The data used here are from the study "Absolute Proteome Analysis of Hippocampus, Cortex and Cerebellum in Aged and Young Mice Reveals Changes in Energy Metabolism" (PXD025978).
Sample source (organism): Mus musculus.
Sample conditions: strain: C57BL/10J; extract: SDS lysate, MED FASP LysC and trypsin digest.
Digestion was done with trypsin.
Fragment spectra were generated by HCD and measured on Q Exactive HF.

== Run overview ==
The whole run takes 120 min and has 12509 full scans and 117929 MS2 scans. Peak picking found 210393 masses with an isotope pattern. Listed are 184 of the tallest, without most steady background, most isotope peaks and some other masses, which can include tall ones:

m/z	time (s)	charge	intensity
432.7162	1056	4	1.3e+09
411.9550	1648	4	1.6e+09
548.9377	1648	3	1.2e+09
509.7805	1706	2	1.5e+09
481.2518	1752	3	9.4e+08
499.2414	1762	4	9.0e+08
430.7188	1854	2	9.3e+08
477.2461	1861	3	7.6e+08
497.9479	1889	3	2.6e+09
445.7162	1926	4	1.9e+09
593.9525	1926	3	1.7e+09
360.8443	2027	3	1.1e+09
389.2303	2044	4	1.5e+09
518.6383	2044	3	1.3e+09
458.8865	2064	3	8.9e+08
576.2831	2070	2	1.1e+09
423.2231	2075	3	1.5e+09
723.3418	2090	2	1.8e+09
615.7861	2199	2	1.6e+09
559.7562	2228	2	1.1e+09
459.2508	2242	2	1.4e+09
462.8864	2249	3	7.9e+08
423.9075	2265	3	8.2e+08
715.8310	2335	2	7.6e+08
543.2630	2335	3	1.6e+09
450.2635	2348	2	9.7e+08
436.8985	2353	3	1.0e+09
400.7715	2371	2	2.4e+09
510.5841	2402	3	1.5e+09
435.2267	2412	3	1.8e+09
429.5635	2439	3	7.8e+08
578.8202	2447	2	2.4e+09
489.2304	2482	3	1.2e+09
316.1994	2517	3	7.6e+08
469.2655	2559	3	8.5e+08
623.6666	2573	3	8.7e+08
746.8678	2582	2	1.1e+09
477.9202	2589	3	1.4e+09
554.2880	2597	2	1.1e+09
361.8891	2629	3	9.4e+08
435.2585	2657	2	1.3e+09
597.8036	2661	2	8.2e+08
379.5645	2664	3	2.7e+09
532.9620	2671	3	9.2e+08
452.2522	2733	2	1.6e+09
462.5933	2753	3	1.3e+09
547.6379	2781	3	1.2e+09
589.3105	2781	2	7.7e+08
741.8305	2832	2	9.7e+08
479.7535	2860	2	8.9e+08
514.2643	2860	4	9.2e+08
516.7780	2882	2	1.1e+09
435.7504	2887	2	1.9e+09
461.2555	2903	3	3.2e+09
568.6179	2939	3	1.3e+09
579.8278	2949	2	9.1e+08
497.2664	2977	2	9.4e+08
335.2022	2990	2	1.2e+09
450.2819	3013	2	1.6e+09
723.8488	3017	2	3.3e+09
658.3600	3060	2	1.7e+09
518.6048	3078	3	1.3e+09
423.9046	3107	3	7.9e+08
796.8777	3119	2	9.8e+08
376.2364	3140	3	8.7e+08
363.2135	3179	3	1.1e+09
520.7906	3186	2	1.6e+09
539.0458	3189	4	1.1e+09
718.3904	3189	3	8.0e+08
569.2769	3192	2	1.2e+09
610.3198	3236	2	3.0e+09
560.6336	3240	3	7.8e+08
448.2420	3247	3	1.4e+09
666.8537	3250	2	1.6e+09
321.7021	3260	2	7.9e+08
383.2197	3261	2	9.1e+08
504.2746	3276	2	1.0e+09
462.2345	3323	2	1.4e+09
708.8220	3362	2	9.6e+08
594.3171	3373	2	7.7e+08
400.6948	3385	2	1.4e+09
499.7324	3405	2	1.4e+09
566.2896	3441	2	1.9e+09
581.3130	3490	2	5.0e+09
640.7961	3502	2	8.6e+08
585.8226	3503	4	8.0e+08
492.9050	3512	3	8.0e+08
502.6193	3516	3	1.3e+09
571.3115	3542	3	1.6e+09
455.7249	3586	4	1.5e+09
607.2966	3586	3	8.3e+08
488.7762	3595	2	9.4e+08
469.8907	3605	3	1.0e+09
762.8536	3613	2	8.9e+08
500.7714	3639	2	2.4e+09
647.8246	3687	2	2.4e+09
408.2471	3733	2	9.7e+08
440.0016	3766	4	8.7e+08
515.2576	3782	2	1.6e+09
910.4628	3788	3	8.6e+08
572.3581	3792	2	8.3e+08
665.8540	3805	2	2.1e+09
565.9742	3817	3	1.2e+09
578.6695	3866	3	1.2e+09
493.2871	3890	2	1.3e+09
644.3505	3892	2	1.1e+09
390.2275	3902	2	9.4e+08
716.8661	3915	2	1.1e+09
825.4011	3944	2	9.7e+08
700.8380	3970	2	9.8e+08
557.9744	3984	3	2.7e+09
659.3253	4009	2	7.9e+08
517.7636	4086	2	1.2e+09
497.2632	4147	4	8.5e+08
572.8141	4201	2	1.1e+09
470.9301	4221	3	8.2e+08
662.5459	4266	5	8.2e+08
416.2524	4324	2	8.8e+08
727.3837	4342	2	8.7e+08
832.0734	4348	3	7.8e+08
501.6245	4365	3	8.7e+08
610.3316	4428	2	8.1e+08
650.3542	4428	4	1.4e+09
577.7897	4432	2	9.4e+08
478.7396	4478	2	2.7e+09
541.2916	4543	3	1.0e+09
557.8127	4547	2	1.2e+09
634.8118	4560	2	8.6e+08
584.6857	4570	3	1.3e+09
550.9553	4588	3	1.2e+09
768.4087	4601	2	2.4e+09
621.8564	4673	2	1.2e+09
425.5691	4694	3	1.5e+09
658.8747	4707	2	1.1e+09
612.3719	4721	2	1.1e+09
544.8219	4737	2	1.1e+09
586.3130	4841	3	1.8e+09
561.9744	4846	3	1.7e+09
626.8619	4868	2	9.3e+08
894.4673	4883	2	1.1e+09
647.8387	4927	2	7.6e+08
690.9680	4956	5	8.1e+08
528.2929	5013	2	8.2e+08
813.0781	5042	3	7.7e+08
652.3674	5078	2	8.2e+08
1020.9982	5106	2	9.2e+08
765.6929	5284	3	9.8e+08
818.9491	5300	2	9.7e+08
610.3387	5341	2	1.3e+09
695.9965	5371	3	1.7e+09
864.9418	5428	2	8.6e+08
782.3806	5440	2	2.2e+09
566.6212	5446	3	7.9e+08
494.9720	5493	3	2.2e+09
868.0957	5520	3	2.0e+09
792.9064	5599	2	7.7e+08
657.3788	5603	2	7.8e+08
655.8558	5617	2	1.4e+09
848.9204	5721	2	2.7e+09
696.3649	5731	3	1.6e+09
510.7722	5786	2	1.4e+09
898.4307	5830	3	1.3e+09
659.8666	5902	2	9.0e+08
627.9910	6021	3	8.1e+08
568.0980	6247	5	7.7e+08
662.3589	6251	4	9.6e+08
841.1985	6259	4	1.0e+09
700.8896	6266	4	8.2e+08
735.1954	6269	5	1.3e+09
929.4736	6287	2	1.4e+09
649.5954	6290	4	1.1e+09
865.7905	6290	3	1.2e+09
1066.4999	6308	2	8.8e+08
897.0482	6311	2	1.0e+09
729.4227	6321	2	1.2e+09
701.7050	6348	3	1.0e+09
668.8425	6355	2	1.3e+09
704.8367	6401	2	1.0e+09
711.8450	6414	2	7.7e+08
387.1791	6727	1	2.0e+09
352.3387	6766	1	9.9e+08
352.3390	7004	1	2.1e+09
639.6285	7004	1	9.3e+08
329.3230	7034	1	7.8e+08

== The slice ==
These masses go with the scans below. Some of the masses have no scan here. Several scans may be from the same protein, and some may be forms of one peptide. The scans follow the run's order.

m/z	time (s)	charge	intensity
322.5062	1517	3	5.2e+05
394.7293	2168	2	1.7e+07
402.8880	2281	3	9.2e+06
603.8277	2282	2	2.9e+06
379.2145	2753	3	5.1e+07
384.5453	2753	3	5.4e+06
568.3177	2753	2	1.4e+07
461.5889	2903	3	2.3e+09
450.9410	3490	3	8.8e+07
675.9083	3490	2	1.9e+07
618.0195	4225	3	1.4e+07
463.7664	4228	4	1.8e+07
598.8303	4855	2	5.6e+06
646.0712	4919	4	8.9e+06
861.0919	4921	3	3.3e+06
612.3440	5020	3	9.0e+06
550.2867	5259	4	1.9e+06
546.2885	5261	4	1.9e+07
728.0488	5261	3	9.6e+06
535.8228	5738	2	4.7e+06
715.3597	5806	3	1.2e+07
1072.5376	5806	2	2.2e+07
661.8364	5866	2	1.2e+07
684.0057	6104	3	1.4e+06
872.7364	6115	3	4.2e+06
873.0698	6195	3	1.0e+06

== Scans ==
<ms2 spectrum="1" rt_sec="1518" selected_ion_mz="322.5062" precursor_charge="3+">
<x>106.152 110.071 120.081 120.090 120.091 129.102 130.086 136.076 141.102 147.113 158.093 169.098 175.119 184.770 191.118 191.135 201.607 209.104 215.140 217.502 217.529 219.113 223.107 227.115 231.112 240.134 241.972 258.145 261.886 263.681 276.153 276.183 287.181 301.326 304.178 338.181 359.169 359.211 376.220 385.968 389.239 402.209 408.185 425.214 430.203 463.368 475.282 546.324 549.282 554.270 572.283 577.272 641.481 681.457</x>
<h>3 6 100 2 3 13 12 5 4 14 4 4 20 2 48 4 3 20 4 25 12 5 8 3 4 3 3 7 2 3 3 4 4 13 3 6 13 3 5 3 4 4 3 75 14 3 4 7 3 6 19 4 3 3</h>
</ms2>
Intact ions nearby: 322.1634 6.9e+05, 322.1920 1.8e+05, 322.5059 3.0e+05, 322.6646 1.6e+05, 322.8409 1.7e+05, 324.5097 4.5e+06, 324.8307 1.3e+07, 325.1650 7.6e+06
Fragment assignments:
- F immonium, 120.081
- y1, 147.113
- b4, 430.203
- b3, 359.169
- y1-H2O, 129.102
- y1-NH3, 130.086
- y2-H2O, 258.145
- a4, 402.209
- y3, 389.239
- b5, 577.272
- y2, 276.153
- y5^2+, 304.178
- b2-NH3, 227.115
Best match: SRDAFLEK
Posterior probability: 0.99
Competing matches: none close
Protein: 1-phosphatidylinositol 4,5-bisphosphate phosphodiesterase beta-1 (Plcb1, Q9Z1B3)

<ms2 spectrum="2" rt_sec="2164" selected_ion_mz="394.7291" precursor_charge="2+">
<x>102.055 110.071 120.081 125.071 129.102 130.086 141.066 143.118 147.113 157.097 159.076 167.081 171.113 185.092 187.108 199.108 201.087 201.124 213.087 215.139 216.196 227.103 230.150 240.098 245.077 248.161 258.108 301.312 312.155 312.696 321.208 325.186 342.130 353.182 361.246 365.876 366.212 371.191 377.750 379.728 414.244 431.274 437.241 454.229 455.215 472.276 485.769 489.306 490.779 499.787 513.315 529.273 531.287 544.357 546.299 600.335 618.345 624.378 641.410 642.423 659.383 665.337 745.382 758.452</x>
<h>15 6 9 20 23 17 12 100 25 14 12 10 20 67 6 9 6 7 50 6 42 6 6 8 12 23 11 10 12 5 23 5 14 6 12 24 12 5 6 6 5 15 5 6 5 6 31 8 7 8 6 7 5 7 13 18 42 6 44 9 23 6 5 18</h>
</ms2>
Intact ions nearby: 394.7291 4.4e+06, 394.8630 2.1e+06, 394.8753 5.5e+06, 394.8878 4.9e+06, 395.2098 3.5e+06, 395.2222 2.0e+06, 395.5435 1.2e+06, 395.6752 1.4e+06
Fragment assignments:
- a2, 143.118
- y5, 618.345
- y1, 147.113
- y1-H2O, 129.102
- y2, 248.161
- b2, 171.113
- y5-H2O, 600.335
- y1-NH3, 130.086
- E immonium, 102.055
- y3, 361.246
- y4, 489.306
- y4-NH3, 472.276
- int. LEQ-H2O, 353.182
- y2-H2O, 230.150
- int. LEQ, 371.191
Best match: GLEQLTK
Posterior probability: 0.95
Competing matches: none close
Protein: 1-phosphatidylinositol 4,5-bisphosphate phosphodiesterase beta-1 (Plcb1, Q9Z1B3)
Likely interfering peptide: DPPDVLDRQK [z=3] - b2 213.087, y3 431.274, y4 546.299, y5 659.383, y6 758.452

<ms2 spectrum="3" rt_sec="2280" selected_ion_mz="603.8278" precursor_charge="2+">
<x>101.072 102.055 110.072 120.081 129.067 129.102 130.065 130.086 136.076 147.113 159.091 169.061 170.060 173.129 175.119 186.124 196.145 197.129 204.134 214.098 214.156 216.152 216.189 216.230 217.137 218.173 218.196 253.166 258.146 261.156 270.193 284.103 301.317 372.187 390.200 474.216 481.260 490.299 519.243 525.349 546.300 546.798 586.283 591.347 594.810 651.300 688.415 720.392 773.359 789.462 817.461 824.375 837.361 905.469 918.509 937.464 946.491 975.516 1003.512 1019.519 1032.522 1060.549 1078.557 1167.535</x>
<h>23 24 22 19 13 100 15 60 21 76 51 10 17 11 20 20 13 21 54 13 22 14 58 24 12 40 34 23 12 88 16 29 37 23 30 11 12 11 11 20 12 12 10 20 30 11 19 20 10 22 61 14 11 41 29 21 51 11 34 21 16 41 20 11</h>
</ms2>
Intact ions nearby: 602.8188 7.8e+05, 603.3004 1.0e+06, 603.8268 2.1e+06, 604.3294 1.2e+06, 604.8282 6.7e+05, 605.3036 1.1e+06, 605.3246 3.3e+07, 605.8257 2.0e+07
Fragment assignments:
- y1-H2O, 129.102
- y3, 261.156
- y1, 147.113
- b7, 817.461
- y1-NH3, 130.086
- y2, 204.134
- b8, 946.491
- b10, 1060.549
- b9, 1003.512
- y4, 390.200
- a8, 918.509
- E immonium, 102.055
- b2-NH3, 253.166
- y4-H2O, 372.187
- a7, 789.462
- Y immonium, 136.076
- y9, 937.464
- b5, 525.349
- y2-H2O, 186.124
- b6, 688.415
- b2, 270.193
- y8, 824.375
- y5, 519.243
Best match: LRIAAYEEGGK
Posterior probability: 0.99
Competing matches: none close
Protein: 1-phosphatidylinositol 4,5-bisphosphate phosphodiesterase beta-1 (Plcb1, Q9Z1B3)

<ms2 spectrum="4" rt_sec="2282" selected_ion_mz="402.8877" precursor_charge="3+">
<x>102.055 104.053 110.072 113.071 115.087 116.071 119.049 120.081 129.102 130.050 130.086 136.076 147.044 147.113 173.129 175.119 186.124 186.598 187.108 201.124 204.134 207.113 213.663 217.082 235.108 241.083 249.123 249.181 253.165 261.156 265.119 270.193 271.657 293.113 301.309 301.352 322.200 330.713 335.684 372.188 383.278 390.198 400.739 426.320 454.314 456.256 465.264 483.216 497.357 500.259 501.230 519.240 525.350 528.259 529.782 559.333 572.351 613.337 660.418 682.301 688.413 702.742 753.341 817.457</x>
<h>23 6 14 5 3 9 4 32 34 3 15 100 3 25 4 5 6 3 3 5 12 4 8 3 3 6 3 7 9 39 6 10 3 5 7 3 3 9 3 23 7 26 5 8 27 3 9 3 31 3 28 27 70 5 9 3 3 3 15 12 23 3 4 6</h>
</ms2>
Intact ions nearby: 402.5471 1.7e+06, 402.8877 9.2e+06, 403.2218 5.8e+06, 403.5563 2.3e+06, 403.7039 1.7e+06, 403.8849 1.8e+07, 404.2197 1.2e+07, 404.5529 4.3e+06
Same neutral mass as scan 3, in a different charge state and at about the same time. The peaks in common include scan 3's b5, b6, b7, y1, y2, y3, y4 and y5.
Fragment assignments:
- Y immonium, 136.076
- b5, 525.350
- y3, 261.156
- y1-H2O, 129.102
- a5, 497.357
- y5-H2O, 501.230
- y5, 519.240
- b4, 454.314
- y4, 390.198
- y1, 147.113
- y4-H2O, 372.188
- b6, 688.413
- E immonium, 102.055
- y1-NH3, 130.086
- a6, 660.418
- y6, 682.301
- y2, 204.134
- b2, 270.193
- b2-NH3, 253.165
- a4, 426.320
- b3, 383.278
- int. YE-CO, 265.119
- b7, 817.457
- y2-H2O, 186.124
- int. YE, 293.113
- int. AY-CO, 207.113
- y7, 753.341
- y4-H2O^2+, 186.598
- int. AY, 235.108
- y2-NH3, 187.108
Best match: LRIAAYEEGGK
Posterior probability: 0.99
Competing matches: none close
Protein: 1-phosphatidylinositol 4,5-bisphosphate phosphodiesterase beta-1 (Plcb1, Q9Z1B3)

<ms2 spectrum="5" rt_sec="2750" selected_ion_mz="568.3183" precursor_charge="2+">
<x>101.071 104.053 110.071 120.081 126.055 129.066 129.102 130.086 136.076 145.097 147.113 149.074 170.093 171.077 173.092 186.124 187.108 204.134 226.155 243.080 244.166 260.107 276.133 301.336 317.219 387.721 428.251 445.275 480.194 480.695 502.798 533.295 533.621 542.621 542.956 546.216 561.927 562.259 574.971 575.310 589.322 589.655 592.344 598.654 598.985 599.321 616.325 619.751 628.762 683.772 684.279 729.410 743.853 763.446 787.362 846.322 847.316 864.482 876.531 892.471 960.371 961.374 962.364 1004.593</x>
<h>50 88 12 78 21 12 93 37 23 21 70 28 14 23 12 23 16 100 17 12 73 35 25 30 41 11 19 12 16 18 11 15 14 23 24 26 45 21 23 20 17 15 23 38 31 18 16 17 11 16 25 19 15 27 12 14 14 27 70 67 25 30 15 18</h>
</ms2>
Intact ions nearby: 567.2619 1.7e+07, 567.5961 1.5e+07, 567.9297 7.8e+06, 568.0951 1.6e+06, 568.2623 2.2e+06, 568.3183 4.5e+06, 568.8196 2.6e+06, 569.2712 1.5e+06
Fragment assignments:
- y1-H2O, 129.102
- M immonium, 104.053
- y2, 244.166
- y7, 876.531
- y1, 147.113
- b7, 892.471
- Q immonium, 101.071
- y1-NH3, 130.086
- b2, 260.107
- a7, 864.482
- y6, 763.446
- Y immonium, 136.076
- b6, 729.410
- y8, 1004.593
- y2-H2O, 226.155
- b5, 616.325
- b2-NH3, 243.080
- y8^2+, 502.798
Best match: MQLSRIYPK
Posterior probability: 0.99
Competing matches: none close
Protein: 1-phosphatidylinositol 4,5-bisphosphate phosphodiesterase beta-1 (Plcb1, Q9Z1B3)

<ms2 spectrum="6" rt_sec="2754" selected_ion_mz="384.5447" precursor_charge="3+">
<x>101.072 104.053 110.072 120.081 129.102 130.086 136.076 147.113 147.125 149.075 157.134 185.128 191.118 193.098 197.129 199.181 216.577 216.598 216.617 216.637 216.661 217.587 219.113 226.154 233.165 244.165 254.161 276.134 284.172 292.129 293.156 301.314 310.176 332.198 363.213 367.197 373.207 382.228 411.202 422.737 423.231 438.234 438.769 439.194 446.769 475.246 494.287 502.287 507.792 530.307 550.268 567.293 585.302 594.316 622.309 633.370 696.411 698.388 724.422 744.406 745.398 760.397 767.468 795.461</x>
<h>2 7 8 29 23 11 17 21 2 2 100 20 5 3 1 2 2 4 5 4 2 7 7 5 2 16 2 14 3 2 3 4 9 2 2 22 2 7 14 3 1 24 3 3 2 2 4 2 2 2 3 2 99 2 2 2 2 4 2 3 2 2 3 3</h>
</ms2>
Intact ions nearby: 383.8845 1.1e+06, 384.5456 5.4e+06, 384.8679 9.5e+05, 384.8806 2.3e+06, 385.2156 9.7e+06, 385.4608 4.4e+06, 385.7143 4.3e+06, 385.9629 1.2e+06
Relative to scan 5, the neutral mass is about 15.99 Da heavier. Shared peaks include scan 5's y1 and y2. Shifted by that mass: that scan's b6 to 745.398.
Fragment assignments:
- y1-H2O, 129.102
- y1, 147.113
- Y immonium, 136.076
- y2, 244.165
- y1-NH3, 130.086
- M immonium, 104.053
- y6^2+, 382.228
- y2-H2O, 226.154
- y8-NH3^2+, 494.287
- y7^2+, 438.769
- Q immonium, 101.072
- parent-CH4SO^3+, 363.213
- b6^2+, 373.207
- b6, 745.398
Best match: M[Oxidation]QLSRIYPK
Posterior probability: 0.95
Competing matches: none close
Protein: 1-phosphatidylinositol 4,5-bisphosphate phosphodiesterase beta-1 (Plcb1, Q9Z1B3)

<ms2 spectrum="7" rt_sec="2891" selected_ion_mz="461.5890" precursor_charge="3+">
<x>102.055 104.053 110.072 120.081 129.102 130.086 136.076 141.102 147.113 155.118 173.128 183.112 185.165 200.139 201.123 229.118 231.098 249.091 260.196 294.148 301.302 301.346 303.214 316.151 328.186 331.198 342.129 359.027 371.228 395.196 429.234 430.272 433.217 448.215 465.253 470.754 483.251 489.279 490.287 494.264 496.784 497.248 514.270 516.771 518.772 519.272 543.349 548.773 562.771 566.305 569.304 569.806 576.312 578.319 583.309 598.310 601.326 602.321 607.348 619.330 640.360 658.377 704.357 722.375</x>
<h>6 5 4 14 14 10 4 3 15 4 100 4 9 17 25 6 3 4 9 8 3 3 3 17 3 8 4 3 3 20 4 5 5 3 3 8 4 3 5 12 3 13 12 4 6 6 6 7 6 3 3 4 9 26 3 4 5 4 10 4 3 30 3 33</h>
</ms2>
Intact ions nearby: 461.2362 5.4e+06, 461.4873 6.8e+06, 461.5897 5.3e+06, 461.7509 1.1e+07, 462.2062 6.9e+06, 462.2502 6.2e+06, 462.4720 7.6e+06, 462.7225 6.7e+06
Fragment assignments:
- y9^2+, 578.319
- a2, 200.139
- y1, 147.113
- y1-H2O, 129.102
- F immonium, 120.081
- y1-NH3, 130.086
- y5, 576.312
- y9-NH3^2+, 569.806
- Y immonium, 136.076
- y4, 489.279
- y2, 303.214
- y8^2+, 496.784
Best match: NIYRLFSADRK
Posterior probability: 0.99
Competing matches: none close
Protein: 1-phosphatidylinositol 4,5-bisphosphate phosphodiesterase beta-1 (Plcb1, Q9Z1B3)
Likely interfering peptide: SLDLVTM[Oxidation]K [z=2] - b2 201.123, y2 294.148, b3 316.151, y3 395.196, b4 429.234, y4 494.264, y5 607.348, y6 722.375

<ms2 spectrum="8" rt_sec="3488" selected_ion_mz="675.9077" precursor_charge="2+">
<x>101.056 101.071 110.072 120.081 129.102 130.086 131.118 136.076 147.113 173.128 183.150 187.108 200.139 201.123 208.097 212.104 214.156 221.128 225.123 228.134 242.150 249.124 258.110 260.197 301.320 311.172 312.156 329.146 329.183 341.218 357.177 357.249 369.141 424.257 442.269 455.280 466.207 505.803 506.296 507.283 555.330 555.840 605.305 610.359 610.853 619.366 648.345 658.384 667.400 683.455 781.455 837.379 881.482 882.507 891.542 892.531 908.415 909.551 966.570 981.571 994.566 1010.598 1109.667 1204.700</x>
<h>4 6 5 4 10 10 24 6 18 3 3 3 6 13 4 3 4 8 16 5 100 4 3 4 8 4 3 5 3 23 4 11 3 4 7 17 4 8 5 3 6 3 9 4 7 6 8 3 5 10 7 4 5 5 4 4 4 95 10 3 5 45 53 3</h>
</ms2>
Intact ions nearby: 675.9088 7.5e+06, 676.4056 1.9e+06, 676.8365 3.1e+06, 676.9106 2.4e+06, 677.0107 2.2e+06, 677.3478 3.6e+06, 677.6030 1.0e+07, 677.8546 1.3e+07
Fragment assignments:
- b2, 242.150
- y8, 909.551
- y10, 1109.667
- y9, 1010.598
- b3, 341.218
- y1, 147.113
- y8^2+, 455.280
- b2-NH3, 225.123
- int. VT, 201.123
- y3, 357.249
- y1-H2O, 129.102
- y6, 683.455
- y1-NH3, 130.086
- a9, 966.570
- y9^2+, 505.803
- b4, 442.269
- y11-NH3^2+, 610.853
- Q immonium, 101.071
- int. QV-CO, 200.139
- y11^2+, 619.366
- int. QV, 228.134
- b9, 994.566
- b8, 881.482
- parent-NH3^2+, 667.400
- b4-H2O, 424.257
- y8-NH3, 892.531
- y11-H2O^2+, 610.359
- y2, 260.197
- y8-H2O, 891.542
- a2, 214.156
- int. QVT-H2O, 311.172
- int. VT-CO, 173.128
- int. QVT, 329.183
- b11, 1204.700
Best match: LQVTPEGRIPLK
Posterior probability: 0.99
Competing matches: none close
Protein: 1-phosphatidylinositol 4,5-bisphosphate phosphodiesterase beta-1 (Plcb1, Q9Z1B3)

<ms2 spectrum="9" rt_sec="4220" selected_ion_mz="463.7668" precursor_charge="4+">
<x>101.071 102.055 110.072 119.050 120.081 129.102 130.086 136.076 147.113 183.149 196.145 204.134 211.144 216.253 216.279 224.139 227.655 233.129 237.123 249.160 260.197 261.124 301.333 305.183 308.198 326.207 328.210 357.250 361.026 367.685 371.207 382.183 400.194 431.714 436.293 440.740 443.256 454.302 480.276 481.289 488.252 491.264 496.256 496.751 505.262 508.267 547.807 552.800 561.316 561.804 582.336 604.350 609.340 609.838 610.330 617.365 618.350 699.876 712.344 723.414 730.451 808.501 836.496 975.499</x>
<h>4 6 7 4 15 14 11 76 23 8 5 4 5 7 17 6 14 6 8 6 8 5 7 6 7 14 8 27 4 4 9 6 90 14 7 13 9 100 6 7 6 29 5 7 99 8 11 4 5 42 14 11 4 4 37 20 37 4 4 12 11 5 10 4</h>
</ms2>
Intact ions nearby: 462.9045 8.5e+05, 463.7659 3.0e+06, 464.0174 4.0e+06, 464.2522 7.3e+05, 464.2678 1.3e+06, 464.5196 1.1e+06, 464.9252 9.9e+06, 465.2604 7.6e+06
Fragment assignments:
- y4, 454.302
- b8^2+, 505.262
- b3, 400.194
- Y immonium, 136.076
- b9^2+, 561.804
- int. PRLNE, 610.330
- b10^2+, 618.350
- y3, 357.250
- y1, 147.113
- y5, 617.365
- y1-H2O, 129.102
- y4^2+, 227.655
- b7^2+, 440.740
- int. PRLNEI, 723.414
- y1-NH3, 130.086
- y6, 730.451
- y2, 260.197
- int. PL-CO, 183.149
- int. PRLN, 481.289
- y4-H2O, 436.293
- b8-NH3^2+, 496.751
- int. PPL, 308.198
- b3-H2O, 382.183
- E immonium, 102.055
- int. YP-CO, 233.129
- int. YP, 261.124
- int. PL, 211.144
- b8-H2O^2+, 496.256
- b10-NH3^2+, 609.838
- b10-H2O^2+, 609.340
- a1, 101.071
- b9-H2O^2+, 552.800
- b11^2+, 699.876
Best match: QRDPRLNEILYPPLK
Posterior probability: 0.99
Competing matches: none close
Protein: 1-phosphatidylinositol 4,5-bisphosphate phosphodiesterase beta-1 (Plcb1, Q9Z1B3)

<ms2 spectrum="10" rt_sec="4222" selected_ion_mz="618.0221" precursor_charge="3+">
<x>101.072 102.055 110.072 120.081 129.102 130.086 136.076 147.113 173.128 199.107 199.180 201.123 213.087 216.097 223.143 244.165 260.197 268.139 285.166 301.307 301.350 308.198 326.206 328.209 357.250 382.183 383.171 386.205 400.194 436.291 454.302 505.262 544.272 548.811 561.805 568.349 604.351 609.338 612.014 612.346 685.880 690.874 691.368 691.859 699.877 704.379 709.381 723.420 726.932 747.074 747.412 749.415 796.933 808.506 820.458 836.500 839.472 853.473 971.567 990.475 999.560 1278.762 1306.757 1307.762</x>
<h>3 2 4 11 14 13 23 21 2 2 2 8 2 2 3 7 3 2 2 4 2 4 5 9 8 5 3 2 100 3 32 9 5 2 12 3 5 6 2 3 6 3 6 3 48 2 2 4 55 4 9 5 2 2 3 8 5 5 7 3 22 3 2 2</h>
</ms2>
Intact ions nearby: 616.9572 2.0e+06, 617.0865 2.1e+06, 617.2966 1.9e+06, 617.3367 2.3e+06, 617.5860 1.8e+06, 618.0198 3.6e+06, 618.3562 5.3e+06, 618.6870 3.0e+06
Same neutral mass as scan 9, in a different charge state and at about the same time. Recurring here: scan 9's b3, b8^2+, b9^2+, b11^2+, y1, y2, y3 and y4.
Fragment assignments:
- b3, 400.194
- y12^2+, 726.932
- b11^2+, 699.877
- y4, 454.302
- Y immonium, 136.076
- y1, 147.113
- y1-H2O, 129.102
- y1-NH3, 130.086
- b9^2+, 561.805
- b8^2+, 505.262
- y3, 357.250
- b10-H2O^2+, 609.338
- b11-NH3^2+, 691.368
- b14^2+, 853.473
- b3-H2O, 382.183
- int. PPL, 308.198
- int. PRLNEI, 723.420
- y2, 260.197
- parent-NH3^3+, 612.346
- a1, 101.072
- y4-H2O, 436.291
- b3-NH3, 383.171
- b11-H2O^2+, 690.874
- b2-NH3, 268.139
- b2, 285.166
- E immonium, 102.055
- parent-H2O^3+, 612.014
- int. DP, 213.087
- b13^2+, 796.933
Best match: QRDPRLNEILYPPLK
Posterior probability: 0.99
Competing matches: none close
Protein: 1-phosphatidylinositol 4,5-bisphosphate phosphodiesterase beta-1 (Plcb1, Q9Z1B3)

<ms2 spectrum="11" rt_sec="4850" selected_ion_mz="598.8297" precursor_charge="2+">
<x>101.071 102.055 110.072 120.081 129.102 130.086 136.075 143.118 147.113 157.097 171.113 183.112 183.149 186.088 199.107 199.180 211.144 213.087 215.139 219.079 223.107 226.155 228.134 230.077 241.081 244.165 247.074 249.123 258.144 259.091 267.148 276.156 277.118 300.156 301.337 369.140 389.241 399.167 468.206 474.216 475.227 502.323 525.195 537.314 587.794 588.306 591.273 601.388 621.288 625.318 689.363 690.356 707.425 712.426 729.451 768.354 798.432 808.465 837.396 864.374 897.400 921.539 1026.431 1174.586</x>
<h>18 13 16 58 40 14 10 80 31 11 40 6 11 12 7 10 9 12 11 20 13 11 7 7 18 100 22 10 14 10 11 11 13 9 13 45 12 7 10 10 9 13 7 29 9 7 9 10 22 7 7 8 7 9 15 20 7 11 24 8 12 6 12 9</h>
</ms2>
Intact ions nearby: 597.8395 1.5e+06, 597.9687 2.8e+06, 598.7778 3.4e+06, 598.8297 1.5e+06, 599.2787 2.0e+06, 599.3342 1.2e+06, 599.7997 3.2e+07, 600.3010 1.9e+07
Fragment assignments:
- b3, 369.140
- y1-H2O, 129.102
- y1, 147.113
- b2, 241.081
- Q immonium, 101.071
- y6, 729.451
- y1-NH3, 130.086
- y2-H2O, 258.144
- E immonium, 102.055
- y4, 502.323
- y3, 389.241
- a2, 213.087
- y2, 276.156
- b4, 468.206
- y5, 601.388
- y6-NH3, 712.426
Best match: [Gln->pyro-Glu]-QEQVQVLIEK
Posterior probability: 0.99
Competing matches: none close
Protein: 1-phosphatidylinositol 4,5-bisphosphate phosphodiesterase beta-1 (Plcb1, Q9Z1B3)

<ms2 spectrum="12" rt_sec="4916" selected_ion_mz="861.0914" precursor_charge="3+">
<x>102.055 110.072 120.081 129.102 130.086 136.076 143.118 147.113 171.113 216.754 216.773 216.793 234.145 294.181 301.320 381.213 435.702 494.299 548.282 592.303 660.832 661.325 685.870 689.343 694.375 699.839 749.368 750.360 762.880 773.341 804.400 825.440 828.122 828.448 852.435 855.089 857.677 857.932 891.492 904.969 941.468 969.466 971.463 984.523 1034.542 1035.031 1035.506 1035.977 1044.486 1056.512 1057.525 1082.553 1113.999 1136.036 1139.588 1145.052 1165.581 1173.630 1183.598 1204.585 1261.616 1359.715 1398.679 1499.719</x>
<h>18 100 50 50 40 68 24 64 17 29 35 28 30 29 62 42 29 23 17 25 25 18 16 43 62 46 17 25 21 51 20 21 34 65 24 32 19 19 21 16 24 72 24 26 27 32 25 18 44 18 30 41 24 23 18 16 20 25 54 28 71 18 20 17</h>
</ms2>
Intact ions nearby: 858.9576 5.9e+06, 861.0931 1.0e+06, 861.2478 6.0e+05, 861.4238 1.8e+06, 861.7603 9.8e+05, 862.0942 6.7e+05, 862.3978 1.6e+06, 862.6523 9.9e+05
Fragment assignments:
- H immonium, 110.072
- b9, 969.466
- y11, 1261.616
- y1, 147.113
- b11, 1183.598
- b7, 773.341
- F immonium, 120.081
- y1-H2O, 129.102
- y12^2+, 699.839
- b19^2+, 1044.486
- b13^2+, 689.343
- y3, 381.213
- b10, 1082.553
- y1-NH3, 130.086
- parent-H2O^3+, 855.089
- y9, 1057.525
- b8^2+, 435.702
- y2, 294.181
- y10, 1204.585
- b12^2+, 660.832
- b11^2+, 592.303
- y13^2+, 750.360
- b18-NH3^2+, 971.463
- a9, 941.468
- y4, 494.299
- b21-NH3^2+, 1136.036
- y7, 825.440
- b14^2+, 762.880
- b15-H2O^2+, 804.400
- b11-H2O, 1165.581
- y12, 1398.679
- b19-NH3^2+, 1035.977
- E immonium, 102.055
- y13, 1499.719
- y16^2+, 904.969
Best match: GRTAEEEPVITHGFTMTTEISFK
Posterior probability: 0.99
Competing matches: none close
Protein: 1-phosphatidylinositol 4,5-bisphosphate phosphodiesterase beta-1 (Plcb1, Q9Z1B3)

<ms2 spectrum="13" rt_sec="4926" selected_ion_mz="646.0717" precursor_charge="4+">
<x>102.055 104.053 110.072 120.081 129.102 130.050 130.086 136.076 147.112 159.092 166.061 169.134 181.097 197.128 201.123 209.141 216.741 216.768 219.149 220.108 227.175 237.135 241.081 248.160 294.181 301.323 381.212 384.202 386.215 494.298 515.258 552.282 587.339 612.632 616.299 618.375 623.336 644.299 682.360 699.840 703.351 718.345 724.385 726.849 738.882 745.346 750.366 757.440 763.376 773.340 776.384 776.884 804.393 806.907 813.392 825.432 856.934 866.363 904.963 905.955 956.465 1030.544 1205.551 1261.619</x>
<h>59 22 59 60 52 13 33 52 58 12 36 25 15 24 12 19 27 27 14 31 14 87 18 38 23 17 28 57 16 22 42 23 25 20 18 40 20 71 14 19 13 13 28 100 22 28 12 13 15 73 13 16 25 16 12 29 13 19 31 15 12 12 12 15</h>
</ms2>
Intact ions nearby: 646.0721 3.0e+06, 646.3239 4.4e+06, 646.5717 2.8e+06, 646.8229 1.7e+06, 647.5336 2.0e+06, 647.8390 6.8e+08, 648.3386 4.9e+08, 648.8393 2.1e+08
Same neutral mass as scan 12, in a different charge state and at about the same time. The peaks in common include that scan's y2, y3, y4, y7, y11, y12^2+, y13^2+ and y16^2+.
Fragment assignments:
- b7, 773.340
- b6, 644.299
- F immonium, 120.081
- H immonium, 110.072
- E immonium, 102.055
- y1, 147.112
- y1-H2O, 129.102
- b5, 515.258
- y1-NH3, 130.086
- y16^2+, 904.963
- y7, 825.432
- y6, 724.385
- a7, 745.346
- y3, 381.212
- int. PV-CO, 169.134
- b15-H2O^2+, 804.393
- int. PV, 197.128
- y2, 294.181
- y4, 494.298
- M immonium, 104.053
- y5, 623.336
- y12^2+, 699.840
- y14^2+, 806.907
- b4, 386.215
- y11, 1261.619
- b21^3+, 763.376
- int. IS, 201.123
- y13^2+, 750.366
- y8, 956.465
- b15^2+, 813.392
Best match: GRTAEEEPVITHGFTMTTEISFK
Posterior probability: 0.99
Competing matches: none close
Protein: 1-phosphatidylinositol 4,5-bisphosphate phosphodiesterase beta-1 (Plcb1, Q9Z1B3)

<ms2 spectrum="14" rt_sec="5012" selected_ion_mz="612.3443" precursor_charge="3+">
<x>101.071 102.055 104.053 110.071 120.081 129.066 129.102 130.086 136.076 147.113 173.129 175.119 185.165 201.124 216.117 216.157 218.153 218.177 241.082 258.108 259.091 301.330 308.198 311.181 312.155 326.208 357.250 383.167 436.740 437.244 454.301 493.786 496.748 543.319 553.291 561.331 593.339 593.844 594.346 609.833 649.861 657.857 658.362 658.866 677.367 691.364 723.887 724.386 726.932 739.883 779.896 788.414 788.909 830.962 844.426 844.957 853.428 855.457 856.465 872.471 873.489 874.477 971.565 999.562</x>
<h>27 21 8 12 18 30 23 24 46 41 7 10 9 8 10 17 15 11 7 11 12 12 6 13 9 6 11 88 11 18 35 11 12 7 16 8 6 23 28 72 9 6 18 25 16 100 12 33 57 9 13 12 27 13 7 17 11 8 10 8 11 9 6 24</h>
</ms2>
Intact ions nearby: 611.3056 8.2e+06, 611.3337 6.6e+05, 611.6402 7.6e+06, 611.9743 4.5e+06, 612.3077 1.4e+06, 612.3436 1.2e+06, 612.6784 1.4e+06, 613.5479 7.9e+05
Against scan 9, the neutral mass is about 17.03 Da lighter. Shared peaks include that scan's y1, y3 and y4. Shifted by that mass, divided by the ion's charge: that scan's b3 to 383.167, b8^2+ to 496.748, b9^2+ to 553.291, b10^2+ to 609.833, b11^2+ to 691.364.
Fragment assignments:
- b11^2+, 691.364
- b3, 383.167
- b10^2+, 609.833
- y12^2+, 726.932
- Y immonium, 136.076
- y1, 147.113
- y4, 454.301
- Q immonium, 101.071
- y1-NH3, 130.086
- y1-H2O, 129.102
- E immonium, 102.055
- b14^2+, 844.957
- b9^2+, 553.291
- b13-NH3^2+, 779.896
- b8^2+, 496.748
- b13^2+, 788.414
- y3, 357.250
- int. PPL, 308.198
Best match: [Gln->pyro-Glu]-QRDPRLNEILYPPLK
Posterior probability: 0.99
Competing matches: none close
Protein: 1-phosphatidylinositol 4,5-bisphosphate phosphodiesterase beta-1 (Plcb1, Q9Z1B3)

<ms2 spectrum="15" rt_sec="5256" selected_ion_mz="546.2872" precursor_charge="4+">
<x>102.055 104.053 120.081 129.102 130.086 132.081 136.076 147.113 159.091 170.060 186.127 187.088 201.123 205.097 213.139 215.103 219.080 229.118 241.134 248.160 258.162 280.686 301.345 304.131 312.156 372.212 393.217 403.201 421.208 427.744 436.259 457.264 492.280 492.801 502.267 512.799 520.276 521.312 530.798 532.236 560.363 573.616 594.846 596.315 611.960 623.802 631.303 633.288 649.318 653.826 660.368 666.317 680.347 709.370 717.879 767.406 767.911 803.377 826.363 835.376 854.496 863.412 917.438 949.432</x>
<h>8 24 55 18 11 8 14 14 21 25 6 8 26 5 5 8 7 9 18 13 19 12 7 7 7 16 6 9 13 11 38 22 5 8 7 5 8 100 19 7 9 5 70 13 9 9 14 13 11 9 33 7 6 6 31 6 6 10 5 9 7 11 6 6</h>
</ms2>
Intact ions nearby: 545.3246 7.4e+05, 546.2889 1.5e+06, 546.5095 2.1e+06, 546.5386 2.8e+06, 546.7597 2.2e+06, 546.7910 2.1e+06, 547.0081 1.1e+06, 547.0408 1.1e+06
Fragment assignments:
- y9^2+, 521.312
- y10^2+, 594.846
- F immonium, 120.081
- y7^2+, 436.259
- y11^2+, 660.368
- y12^2+, 717.879
- int. VE-CO, 201.123
- M immonium, 104.053
- a2, 129.102
- y1, 147.113
- b6-H2O, 631.303
- Y immonium, 136.076
- b4, 421.208
- y4^2+, 280.686
- b6, 649.318
- y7-NH3^2+, 427.744
- b8, 863.412
- y1-NH3, 130.086
- int. VE, 229.118
- b4-H2O, 403.201
- y4, 560.363
- b5, 520.276
- y8^2+, 492.801
- int. VD, 215.103
- E immonium, 102.055
- b5-H2O, 502.267
- int. PVD, 312.156
- y12-NH3^2+, 709.370
- y9-NH3^2+, 512.799
- a5, 492.280
- int. FG, 205.097
Best match: VGTYVEVDMFGLPVDTRRK
Posterior probability: 0.99
Competing matches: none close
Protein: 1-phosphatidylinositol 4,5-bisphosphate phosphodiesterase beta-1 (Plcb1, Q9Z1B3)

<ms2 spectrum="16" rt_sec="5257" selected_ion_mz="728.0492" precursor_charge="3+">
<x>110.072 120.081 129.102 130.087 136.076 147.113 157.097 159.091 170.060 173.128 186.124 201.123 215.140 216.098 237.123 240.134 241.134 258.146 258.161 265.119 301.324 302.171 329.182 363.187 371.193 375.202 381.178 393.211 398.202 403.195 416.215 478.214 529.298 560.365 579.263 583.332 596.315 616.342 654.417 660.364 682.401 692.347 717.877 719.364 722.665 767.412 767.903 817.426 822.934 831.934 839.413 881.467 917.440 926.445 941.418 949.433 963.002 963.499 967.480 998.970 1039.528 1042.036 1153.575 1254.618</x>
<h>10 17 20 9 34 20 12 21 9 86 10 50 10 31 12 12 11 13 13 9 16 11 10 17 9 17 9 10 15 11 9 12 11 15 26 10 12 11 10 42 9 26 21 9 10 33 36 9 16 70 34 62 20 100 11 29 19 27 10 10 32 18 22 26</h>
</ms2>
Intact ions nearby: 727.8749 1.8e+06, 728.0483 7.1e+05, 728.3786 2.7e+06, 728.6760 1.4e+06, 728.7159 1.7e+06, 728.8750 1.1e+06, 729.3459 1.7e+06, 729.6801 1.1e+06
Same neutral mass as scan 15, in a different charge state and at about the same time. The peaks in common include scan 15's y1, y4, y11^2+ and y12^2+.
Fragment assignments:
- y14^2+, 831.934
- y15^2+, 881.467
- y11^2+, 660.364
- Y immonium, 136.076
- y13^2+, 767.412
- y16^2+ 13C, 963.499
- y12^2+, 717.877
- y1, 147.113
- a2, 129.102
- y16^2+, 963.002
- y18^2+, 1042.036
- F immonium, 120.081
- y14-H2O^2+, 822.934
- y4, 560.365
- b3, 258.146
- b2, 157.097
- b3-H2O, 240.134
- b4-H2O, 403.195
- y1-NH3, 130.087
Best match: VGTYVEVDMFGLPVDTRRK
Posterior probability: 0.99
Competing matches: none close
Protein: 1-phosphatidylinositol 4,5-bisphosphate phosphodiesterase beta-1 (Plcb1, Q9Z1B3)
Likely interfering peptide: SLTNLSFLTDSEK [z=2] - b2 201.123, b3 302.171, y3 363.187, b4 416.215, y4 478.214, b5 529.298, y5 579.263, y6 692.347, y7 839.413, y8 926.445, y9 1039.528, y10 1153.575, y11 1254.618

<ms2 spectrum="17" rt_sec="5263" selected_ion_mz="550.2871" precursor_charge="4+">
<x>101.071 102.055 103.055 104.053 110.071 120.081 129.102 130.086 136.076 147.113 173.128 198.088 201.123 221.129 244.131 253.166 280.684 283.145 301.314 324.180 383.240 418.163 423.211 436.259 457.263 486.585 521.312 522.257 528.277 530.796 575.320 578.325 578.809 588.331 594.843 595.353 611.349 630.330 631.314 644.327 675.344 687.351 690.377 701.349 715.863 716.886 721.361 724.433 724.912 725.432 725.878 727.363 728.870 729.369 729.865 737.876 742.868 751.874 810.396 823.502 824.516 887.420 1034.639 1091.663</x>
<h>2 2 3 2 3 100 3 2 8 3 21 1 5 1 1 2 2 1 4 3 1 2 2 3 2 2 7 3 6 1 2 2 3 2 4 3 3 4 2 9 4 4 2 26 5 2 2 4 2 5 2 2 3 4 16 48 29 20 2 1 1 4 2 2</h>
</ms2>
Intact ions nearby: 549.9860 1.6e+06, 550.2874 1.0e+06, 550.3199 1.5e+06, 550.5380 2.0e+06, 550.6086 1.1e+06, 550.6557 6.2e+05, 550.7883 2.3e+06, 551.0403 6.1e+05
Against scan 15, this peptide measures about 16.00 Da heavier. Shared peaks include scan 15's y1, y4^2+, y7^2+, y9^2+ and y10^2+. Shifted by that mass, divided by the ion's charge: scan 15's y12^2+ to 725.878.
Fragment assignments:
- F immonium, 120.081
- Y immonium, 136.076
- y9^2+, 521.312
- y10^2+, 594.843
- y1, 147.113
- y7^2+, 436.259
- a2, 129.102
- y4^2+, 280.684
- M immonium, 104.053
- y12^2+, 725.878
- y1-NH3, 130.086
- E immonium, 102.055
- b6-H2O, 631.314
Best match: VGTYVEVDM[Oxidation]FGLPVDTRRK
Posterior probability: 0.90
Competing matches: none close
Protein: 1-phosphatidylinositol 4,5-bisphosphate phosphodiesterase beta-1 (Plcb1, Q9Z1B3)
Likely interfering peptide: TVSGVNGPLVILDHVK [z=3] - b2 201.123, y3 383.240, y5 611.349, y6 724.433, y7 823.502

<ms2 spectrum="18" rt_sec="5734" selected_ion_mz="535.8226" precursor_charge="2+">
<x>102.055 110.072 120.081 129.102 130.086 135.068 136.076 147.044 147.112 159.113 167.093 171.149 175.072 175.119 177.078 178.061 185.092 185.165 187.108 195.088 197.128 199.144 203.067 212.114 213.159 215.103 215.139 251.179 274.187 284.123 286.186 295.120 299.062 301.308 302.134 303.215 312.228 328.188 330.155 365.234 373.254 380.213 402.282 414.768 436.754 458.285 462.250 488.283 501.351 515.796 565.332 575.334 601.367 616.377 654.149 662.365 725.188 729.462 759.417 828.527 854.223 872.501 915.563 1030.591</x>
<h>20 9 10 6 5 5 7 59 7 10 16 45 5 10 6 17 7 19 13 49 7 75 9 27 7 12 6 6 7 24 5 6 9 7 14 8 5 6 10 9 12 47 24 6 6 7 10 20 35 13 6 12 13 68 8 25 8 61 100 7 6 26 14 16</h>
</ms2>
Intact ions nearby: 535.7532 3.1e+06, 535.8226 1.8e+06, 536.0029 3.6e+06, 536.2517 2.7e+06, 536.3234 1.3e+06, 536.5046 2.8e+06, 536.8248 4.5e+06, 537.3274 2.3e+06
Fragment assignments:
- y7, 759.417
- b2, 199.144
- y7^2+, 380.213
- a2, 171.149
- y8, 872.501
- y6, 662.365
- y5, 575.334
- y1, 175.119
- y4, 462.250
- y8^2+, 436.754
- b3, 312.228
Best match: VVLPSLACLR
Posterior probability: 0.99
Competing matches: none close
Protein: 1-phosphatidylinositol 4,5-bisphosphate phosphodiesterase beta-1 (Plcb1, Q9Z1B3)

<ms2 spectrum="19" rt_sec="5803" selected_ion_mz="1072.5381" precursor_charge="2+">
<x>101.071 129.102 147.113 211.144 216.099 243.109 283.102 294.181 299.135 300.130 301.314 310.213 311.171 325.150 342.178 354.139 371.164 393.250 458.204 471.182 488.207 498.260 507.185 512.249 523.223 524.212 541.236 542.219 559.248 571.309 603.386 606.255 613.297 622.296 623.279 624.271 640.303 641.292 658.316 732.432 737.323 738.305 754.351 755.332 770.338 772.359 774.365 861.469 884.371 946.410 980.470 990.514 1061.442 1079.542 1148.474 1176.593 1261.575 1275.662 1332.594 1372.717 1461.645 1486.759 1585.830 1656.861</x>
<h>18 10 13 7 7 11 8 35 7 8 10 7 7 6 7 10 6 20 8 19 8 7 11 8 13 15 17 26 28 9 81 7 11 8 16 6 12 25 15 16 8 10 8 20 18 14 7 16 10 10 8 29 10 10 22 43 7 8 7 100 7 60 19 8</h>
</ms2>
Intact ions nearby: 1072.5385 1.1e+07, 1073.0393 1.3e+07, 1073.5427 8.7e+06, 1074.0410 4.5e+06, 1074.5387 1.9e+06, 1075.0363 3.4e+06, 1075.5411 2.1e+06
Fragment assignments:
- y11, 1372.717
- y5, 603.386
- y12, 1486.759
- y9, 1176.593
- y2, 294.181
- y8, 990.514
- b6, 559.248
- b6-NH3, 542.219
- b7-NH3, 641.292
- y3, 393.250
- b8-NH3, 755.332
- b5-NH3, 471.182
- y13, 1585.830
- Q immonium, 101.071
- int. PVWEEE, 770.338
- b6-H2O, 541.236
- y6, 732.432
- y7, 861.469
- b7, 658.316
- b8, 772.359
- y1, 147.113
- b7-H2O, 640.303
- int. GNA, 243.109
- y1-H2O, 129.102
- b8-H2O, 754.351
- int. PVWE, 512.249
- int. QGN, 300.130
- b5, 488.207
- y10, 1275.662
- y14, 1656.861
- b3-H2O, 299.135
- int. GNAV, 342.178
- int. VNP, 311.171
- int. PIV, 310.213
- int. PI, 211.144
- int. SQ, 216.099
Best match: TSQGNAVNPVWEEEPIVFK
Posterior probability: 0.99
Competing matches: none close
Protein: 1-phosphatidylinositol 4,5-bisphosphate phosphodiesterase beta-1 (Plcb1, Q9Z1B3)

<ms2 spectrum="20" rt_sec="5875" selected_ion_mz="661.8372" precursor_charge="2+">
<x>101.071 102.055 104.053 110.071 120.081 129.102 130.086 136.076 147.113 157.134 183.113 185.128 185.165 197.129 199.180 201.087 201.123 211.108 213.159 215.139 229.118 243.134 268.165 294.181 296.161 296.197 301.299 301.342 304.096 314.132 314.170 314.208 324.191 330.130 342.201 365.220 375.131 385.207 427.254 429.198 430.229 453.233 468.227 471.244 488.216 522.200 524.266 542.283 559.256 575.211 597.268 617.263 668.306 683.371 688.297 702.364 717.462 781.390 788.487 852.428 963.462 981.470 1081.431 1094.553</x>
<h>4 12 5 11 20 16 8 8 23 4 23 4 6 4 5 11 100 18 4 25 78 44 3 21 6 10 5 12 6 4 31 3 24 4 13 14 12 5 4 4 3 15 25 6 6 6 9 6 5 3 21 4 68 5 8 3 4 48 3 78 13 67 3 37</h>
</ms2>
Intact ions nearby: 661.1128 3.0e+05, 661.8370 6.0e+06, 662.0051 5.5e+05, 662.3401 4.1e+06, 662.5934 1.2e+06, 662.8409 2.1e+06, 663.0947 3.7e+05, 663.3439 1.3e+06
Fragment assignments:
- a2, 201.123
- b2, 229.118
- y8, 852.428
- y6, 668.306
- y9, 981.470
- y7, 781.390
- int. IE, 243.134
- y10, 1094.553
- int. IEA, 314.170
- y4, 468.227
- int. IE-CO, 215.139
- b3-H2O, 324.191
- y1, 147.113
- y5, 597.268
- y2, 294.181
- F immonium, 120.081
- b2-H2O, 211.108
- y1-H2O, 129.102
- b4-H2O, 453.233
- y3, 365.220
- b3, 342.201
- y9-H2O, 963.462
- a1, 102.055
- int. AECA, 375.131
- int. EA, 201.087
- b5-H2O, 524.266
- y1-NH3, 130.086
- b5, 542.283
- int. AEC, 304.096
- int. IEA-H2O, 296.161
- int. VI-CO, 185.165
- b4, 471.244
- int. EAIA, 385.207
- int. AI, 185.128
- int. AI-CO, 157.134
- int. VI, 213.159
- int. IEAI, 427.254
- a3, 314.208
Best match: EVIEAIAECAFK
Posterior probability: 0.99
Competing matches: none close
Protein: 1-phosphatidylinositol 4,5-bisphosphate phosphodiesterase beta-1 (Plcb1, Q9Z1B3)

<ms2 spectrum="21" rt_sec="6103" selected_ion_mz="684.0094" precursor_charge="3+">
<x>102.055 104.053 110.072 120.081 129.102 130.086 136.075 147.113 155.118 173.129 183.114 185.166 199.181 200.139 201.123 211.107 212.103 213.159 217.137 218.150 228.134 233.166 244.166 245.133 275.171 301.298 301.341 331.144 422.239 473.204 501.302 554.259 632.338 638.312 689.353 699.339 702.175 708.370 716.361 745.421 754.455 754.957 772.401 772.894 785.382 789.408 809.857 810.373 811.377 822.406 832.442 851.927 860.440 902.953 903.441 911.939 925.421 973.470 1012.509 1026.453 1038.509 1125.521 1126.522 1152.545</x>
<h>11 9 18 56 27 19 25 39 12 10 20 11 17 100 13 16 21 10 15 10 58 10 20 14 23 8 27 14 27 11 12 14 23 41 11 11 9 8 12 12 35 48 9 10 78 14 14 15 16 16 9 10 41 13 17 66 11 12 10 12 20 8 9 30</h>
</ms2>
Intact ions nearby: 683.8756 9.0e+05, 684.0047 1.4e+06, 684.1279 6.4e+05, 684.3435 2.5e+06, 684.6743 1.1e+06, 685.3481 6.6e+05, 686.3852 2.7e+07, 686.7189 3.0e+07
Fragment assignments:
- a2, 200.139
- y7, 785.382
- y16^2+, 911.939
- b2, 228.134
- F immonium, 120.081
- y6, 638.312
- y15^2+, 860.440
- y1, 147.113
- b10, 1152.545
- y1-H2O, 129.102
- y4, 422.239
- y3, 275.171
- b9, 1038.509
- y1-NH3, 130.086
- b2-NH3, 211.107
- b3, 331.144
- y2-NH3, 201.123
- E immonium, 102.055
- y2, 218.150
- y15-NH3^2+, 851.927
- y9, 1012.509
- int. PRPEID, 708.370
Best match: NLCPRPEIDNIFSEFGAK
Posterior probability: 0.98
Competing matches: none close
Protein: 1-phosphatidylinositol 4,5-bisphosphate phosphodiesterase beta-1 (Plcb1, Q9Z1B3)

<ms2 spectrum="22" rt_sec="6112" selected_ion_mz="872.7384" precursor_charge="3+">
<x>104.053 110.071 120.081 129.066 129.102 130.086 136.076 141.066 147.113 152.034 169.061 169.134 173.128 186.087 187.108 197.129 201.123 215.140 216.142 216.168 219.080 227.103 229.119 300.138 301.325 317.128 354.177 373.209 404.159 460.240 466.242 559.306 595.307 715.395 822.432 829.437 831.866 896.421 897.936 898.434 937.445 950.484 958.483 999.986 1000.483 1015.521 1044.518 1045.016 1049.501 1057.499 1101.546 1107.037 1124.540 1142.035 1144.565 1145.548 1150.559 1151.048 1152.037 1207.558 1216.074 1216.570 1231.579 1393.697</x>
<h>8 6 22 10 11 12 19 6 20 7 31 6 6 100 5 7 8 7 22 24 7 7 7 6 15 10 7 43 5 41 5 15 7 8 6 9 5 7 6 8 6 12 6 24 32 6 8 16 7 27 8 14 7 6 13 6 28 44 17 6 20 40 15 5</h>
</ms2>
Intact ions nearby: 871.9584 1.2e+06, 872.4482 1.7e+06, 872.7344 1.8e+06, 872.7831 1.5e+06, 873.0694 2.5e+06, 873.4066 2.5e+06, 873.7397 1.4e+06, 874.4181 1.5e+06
Fragment assignments:
- b2, 186.087
- y3, 373.209
- y4, 460.240
- y22^2+ 13C, 1216.570
- y18^2+ 13C, 1000.483
- b2-NH3, 169.061
- y21^2+, 1150.559
- y19^2+, 1057.499
- y18^2+, 999.986
- F immonium, 120.081
- y1, 147.113
- y22^2+, 1216.074
- Y immonium, 136.076
- y5, 559.306
- y12, 1231.579
- y20^2+, 1107.037
- y1-NH3, 130.086
- y1-H2O, 129.102
- b3, 317.128
- y8, 829.437
- y16^2+ 13C, 898.434
- int. LS, 201.123
- y7, 715.395
- M immonium, 104.053
- int. PE, 227.103
- int. MS, 219.080
- y9, 958.483
- int. LS-CO, 173.128
- y16^2+, 897.936
- y21-NH3^2+, 1142.035
- y22-NH3^2+, 1207.558
- y3^2+, 187.108
- b4, 404.159
Best match: GQMSVDGFMRYLSGEENGVVSPEK
Posterior probability: 0.99
Competing matches: none close
Protein: 1-phosphatidylinositol 4,5-bisphosphate phosphodiesterase beta-1 (Plcb1, Q9Z1B3)

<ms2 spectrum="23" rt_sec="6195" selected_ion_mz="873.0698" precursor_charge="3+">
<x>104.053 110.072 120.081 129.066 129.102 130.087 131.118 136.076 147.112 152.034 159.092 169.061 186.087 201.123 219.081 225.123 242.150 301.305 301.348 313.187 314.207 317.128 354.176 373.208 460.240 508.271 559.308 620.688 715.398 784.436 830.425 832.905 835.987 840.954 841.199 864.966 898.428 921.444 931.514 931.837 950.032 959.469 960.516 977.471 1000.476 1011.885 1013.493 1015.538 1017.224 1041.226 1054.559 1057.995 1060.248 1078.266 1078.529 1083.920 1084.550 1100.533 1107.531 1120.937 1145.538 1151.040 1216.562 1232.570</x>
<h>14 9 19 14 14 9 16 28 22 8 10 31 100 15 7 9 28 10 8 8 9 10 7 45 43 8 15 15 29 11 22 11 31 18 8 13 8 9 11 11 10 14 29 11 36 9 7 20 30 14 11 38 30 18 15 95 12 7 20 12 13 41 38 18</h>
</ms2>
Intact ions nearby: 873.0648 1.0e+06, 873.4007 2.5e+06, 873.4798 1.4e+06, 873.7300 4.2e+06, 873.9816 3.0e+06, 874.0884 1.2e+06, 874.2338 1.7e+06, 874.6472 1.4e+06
Against scan 22, this peptide measures about 0.99 Da heavier. The peaks in common include scan 22's b2, b3, y1, y3, y4, y5 and y7. Moved by the same mass, divided by the ion's charge: scan 22's y8 to 830.425, y9 to 959.469, y12 to 1232.570, y16^2+ to 898.428, y18^2+ to 1000.476.
Fragment assignments:
- b2, 186.087
- y3, 373.208
- y4, 460.240
- y21^2+, 1151.040
- y19^2+, 1057.995
- y22^2+, 1216.562
- y18^2+, 1000.476
- b2-NH3, 169.061
- y7, 715.398
- Y immonium, 136.076
- y1, 147.112
- y8, 830.425
- y20^2+, 1107.531
- F immonium, 120.081
- y12, 1232.570
- int. LS, 201.123
- y5, 559.308
- y9, 959.469
- y1-H2O, 129.102
- M immonium, 104.053
- y11, 1145.538
- y15^2+, 832.905
- b3, 317.128
- y1-NH3, 130.087
- y16^2+, 898.428
- int. MS, 219.081
Best match: GQMSVDGFMRYLSGEEN[Deamidated]GVVSPEK
Posterior probability: 0.99
Competing matches: none close
Protein: 1-phosphatidylinositol 4,5-bisphosphate phosphodiesterase beta-1 (Plcb1, Q9Z1B3)

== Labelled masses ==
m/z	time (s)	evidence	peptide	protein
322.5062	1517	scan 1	SRDAFLEK	Plcb1
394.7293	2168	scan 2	GLEQLTK	Plcb1
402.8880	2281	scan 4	LRIAAYEEGGK	Plcb1
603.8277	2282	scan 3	LRIAAYEEGGK	Plcb1
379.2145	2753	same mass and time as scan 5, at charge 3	MQLSRIYPK	Plcb1
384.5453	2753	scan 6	M[Oxidation]QLSRIYPK	Plcb1
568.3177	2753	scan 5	MQLSRIYPK	Plcb1
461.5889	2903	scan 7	NIYRLFSADRK	Plcb1
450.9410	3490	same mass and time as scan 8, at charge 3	LQVTPEGRIPLK	Plcb1
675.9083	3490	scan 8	LQVTPEGRIPLK	Plcb1
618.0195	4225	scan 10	QRDPRLNEILYPPLK	Plcb1
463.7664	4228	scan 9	QRDPRLNEILYPPLK	Plcb1
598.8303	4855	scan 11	[Gln->pyro-Glu]-QEQVQVLIEK	Plcb1
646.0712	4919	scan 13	GRTAEEEPVITHGFTMTTEISFK	Plcb1
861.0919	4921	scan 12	GRTAEEEPVITHGFTMTTEISFK	Plcb1
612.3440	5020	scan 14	[Gln->pyro-Glu]-QRDPRLNEILYPPLK	Plcb1
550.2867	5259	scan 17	VGTYVEVDM[Oxidation]FGLPVDTRRK	Plcb1
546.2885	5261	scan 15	VGTYVEVDMFGLPVDTRRK	Plcb1
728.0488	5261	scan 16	VGTYVEVDMFGLPVDTRRK	Plcb1
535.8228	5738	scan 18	VVLPSLACLR	Plcb1
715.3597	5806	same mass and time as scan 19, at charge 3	TSQGNAVNPVWEEEPIVFK	Plcb1
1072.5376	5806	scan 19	TSQGNAVNPVWEEEPIVFK	Plcb1
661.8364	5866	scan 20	EVIEAIAECAFK	Plcb1
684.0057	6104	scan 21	NLCPRPEIDNIFSEFGAK	Plcb1
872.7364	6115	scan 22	GQMSVDGFMRYLSGEENGVVSPEK	Plcb1
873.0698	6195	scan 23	GQMSVDGFMRYLSGEEN[Deamidated]GVVSPEK	Plcb1

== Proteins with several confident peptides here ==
- Scans 1, 2, 3, 4, 5, 6, 7, 8, 9, 10, 11, 12, 13, 14, 15, 16, 17, 18, 19, 20, 21, 22 and 23: 15 peptides of 1-phosphatidylinositol 4,5-bisphosphate phosphodiesterase beta-1 (Plcb1, Q9Z1B3). These scans cover residues 147-154, 161-183, 218-235, 253-277, 288-311, 367-401, 575-581, 592-600, 693-711, 717-735 and 737-755 of its 1216 residues.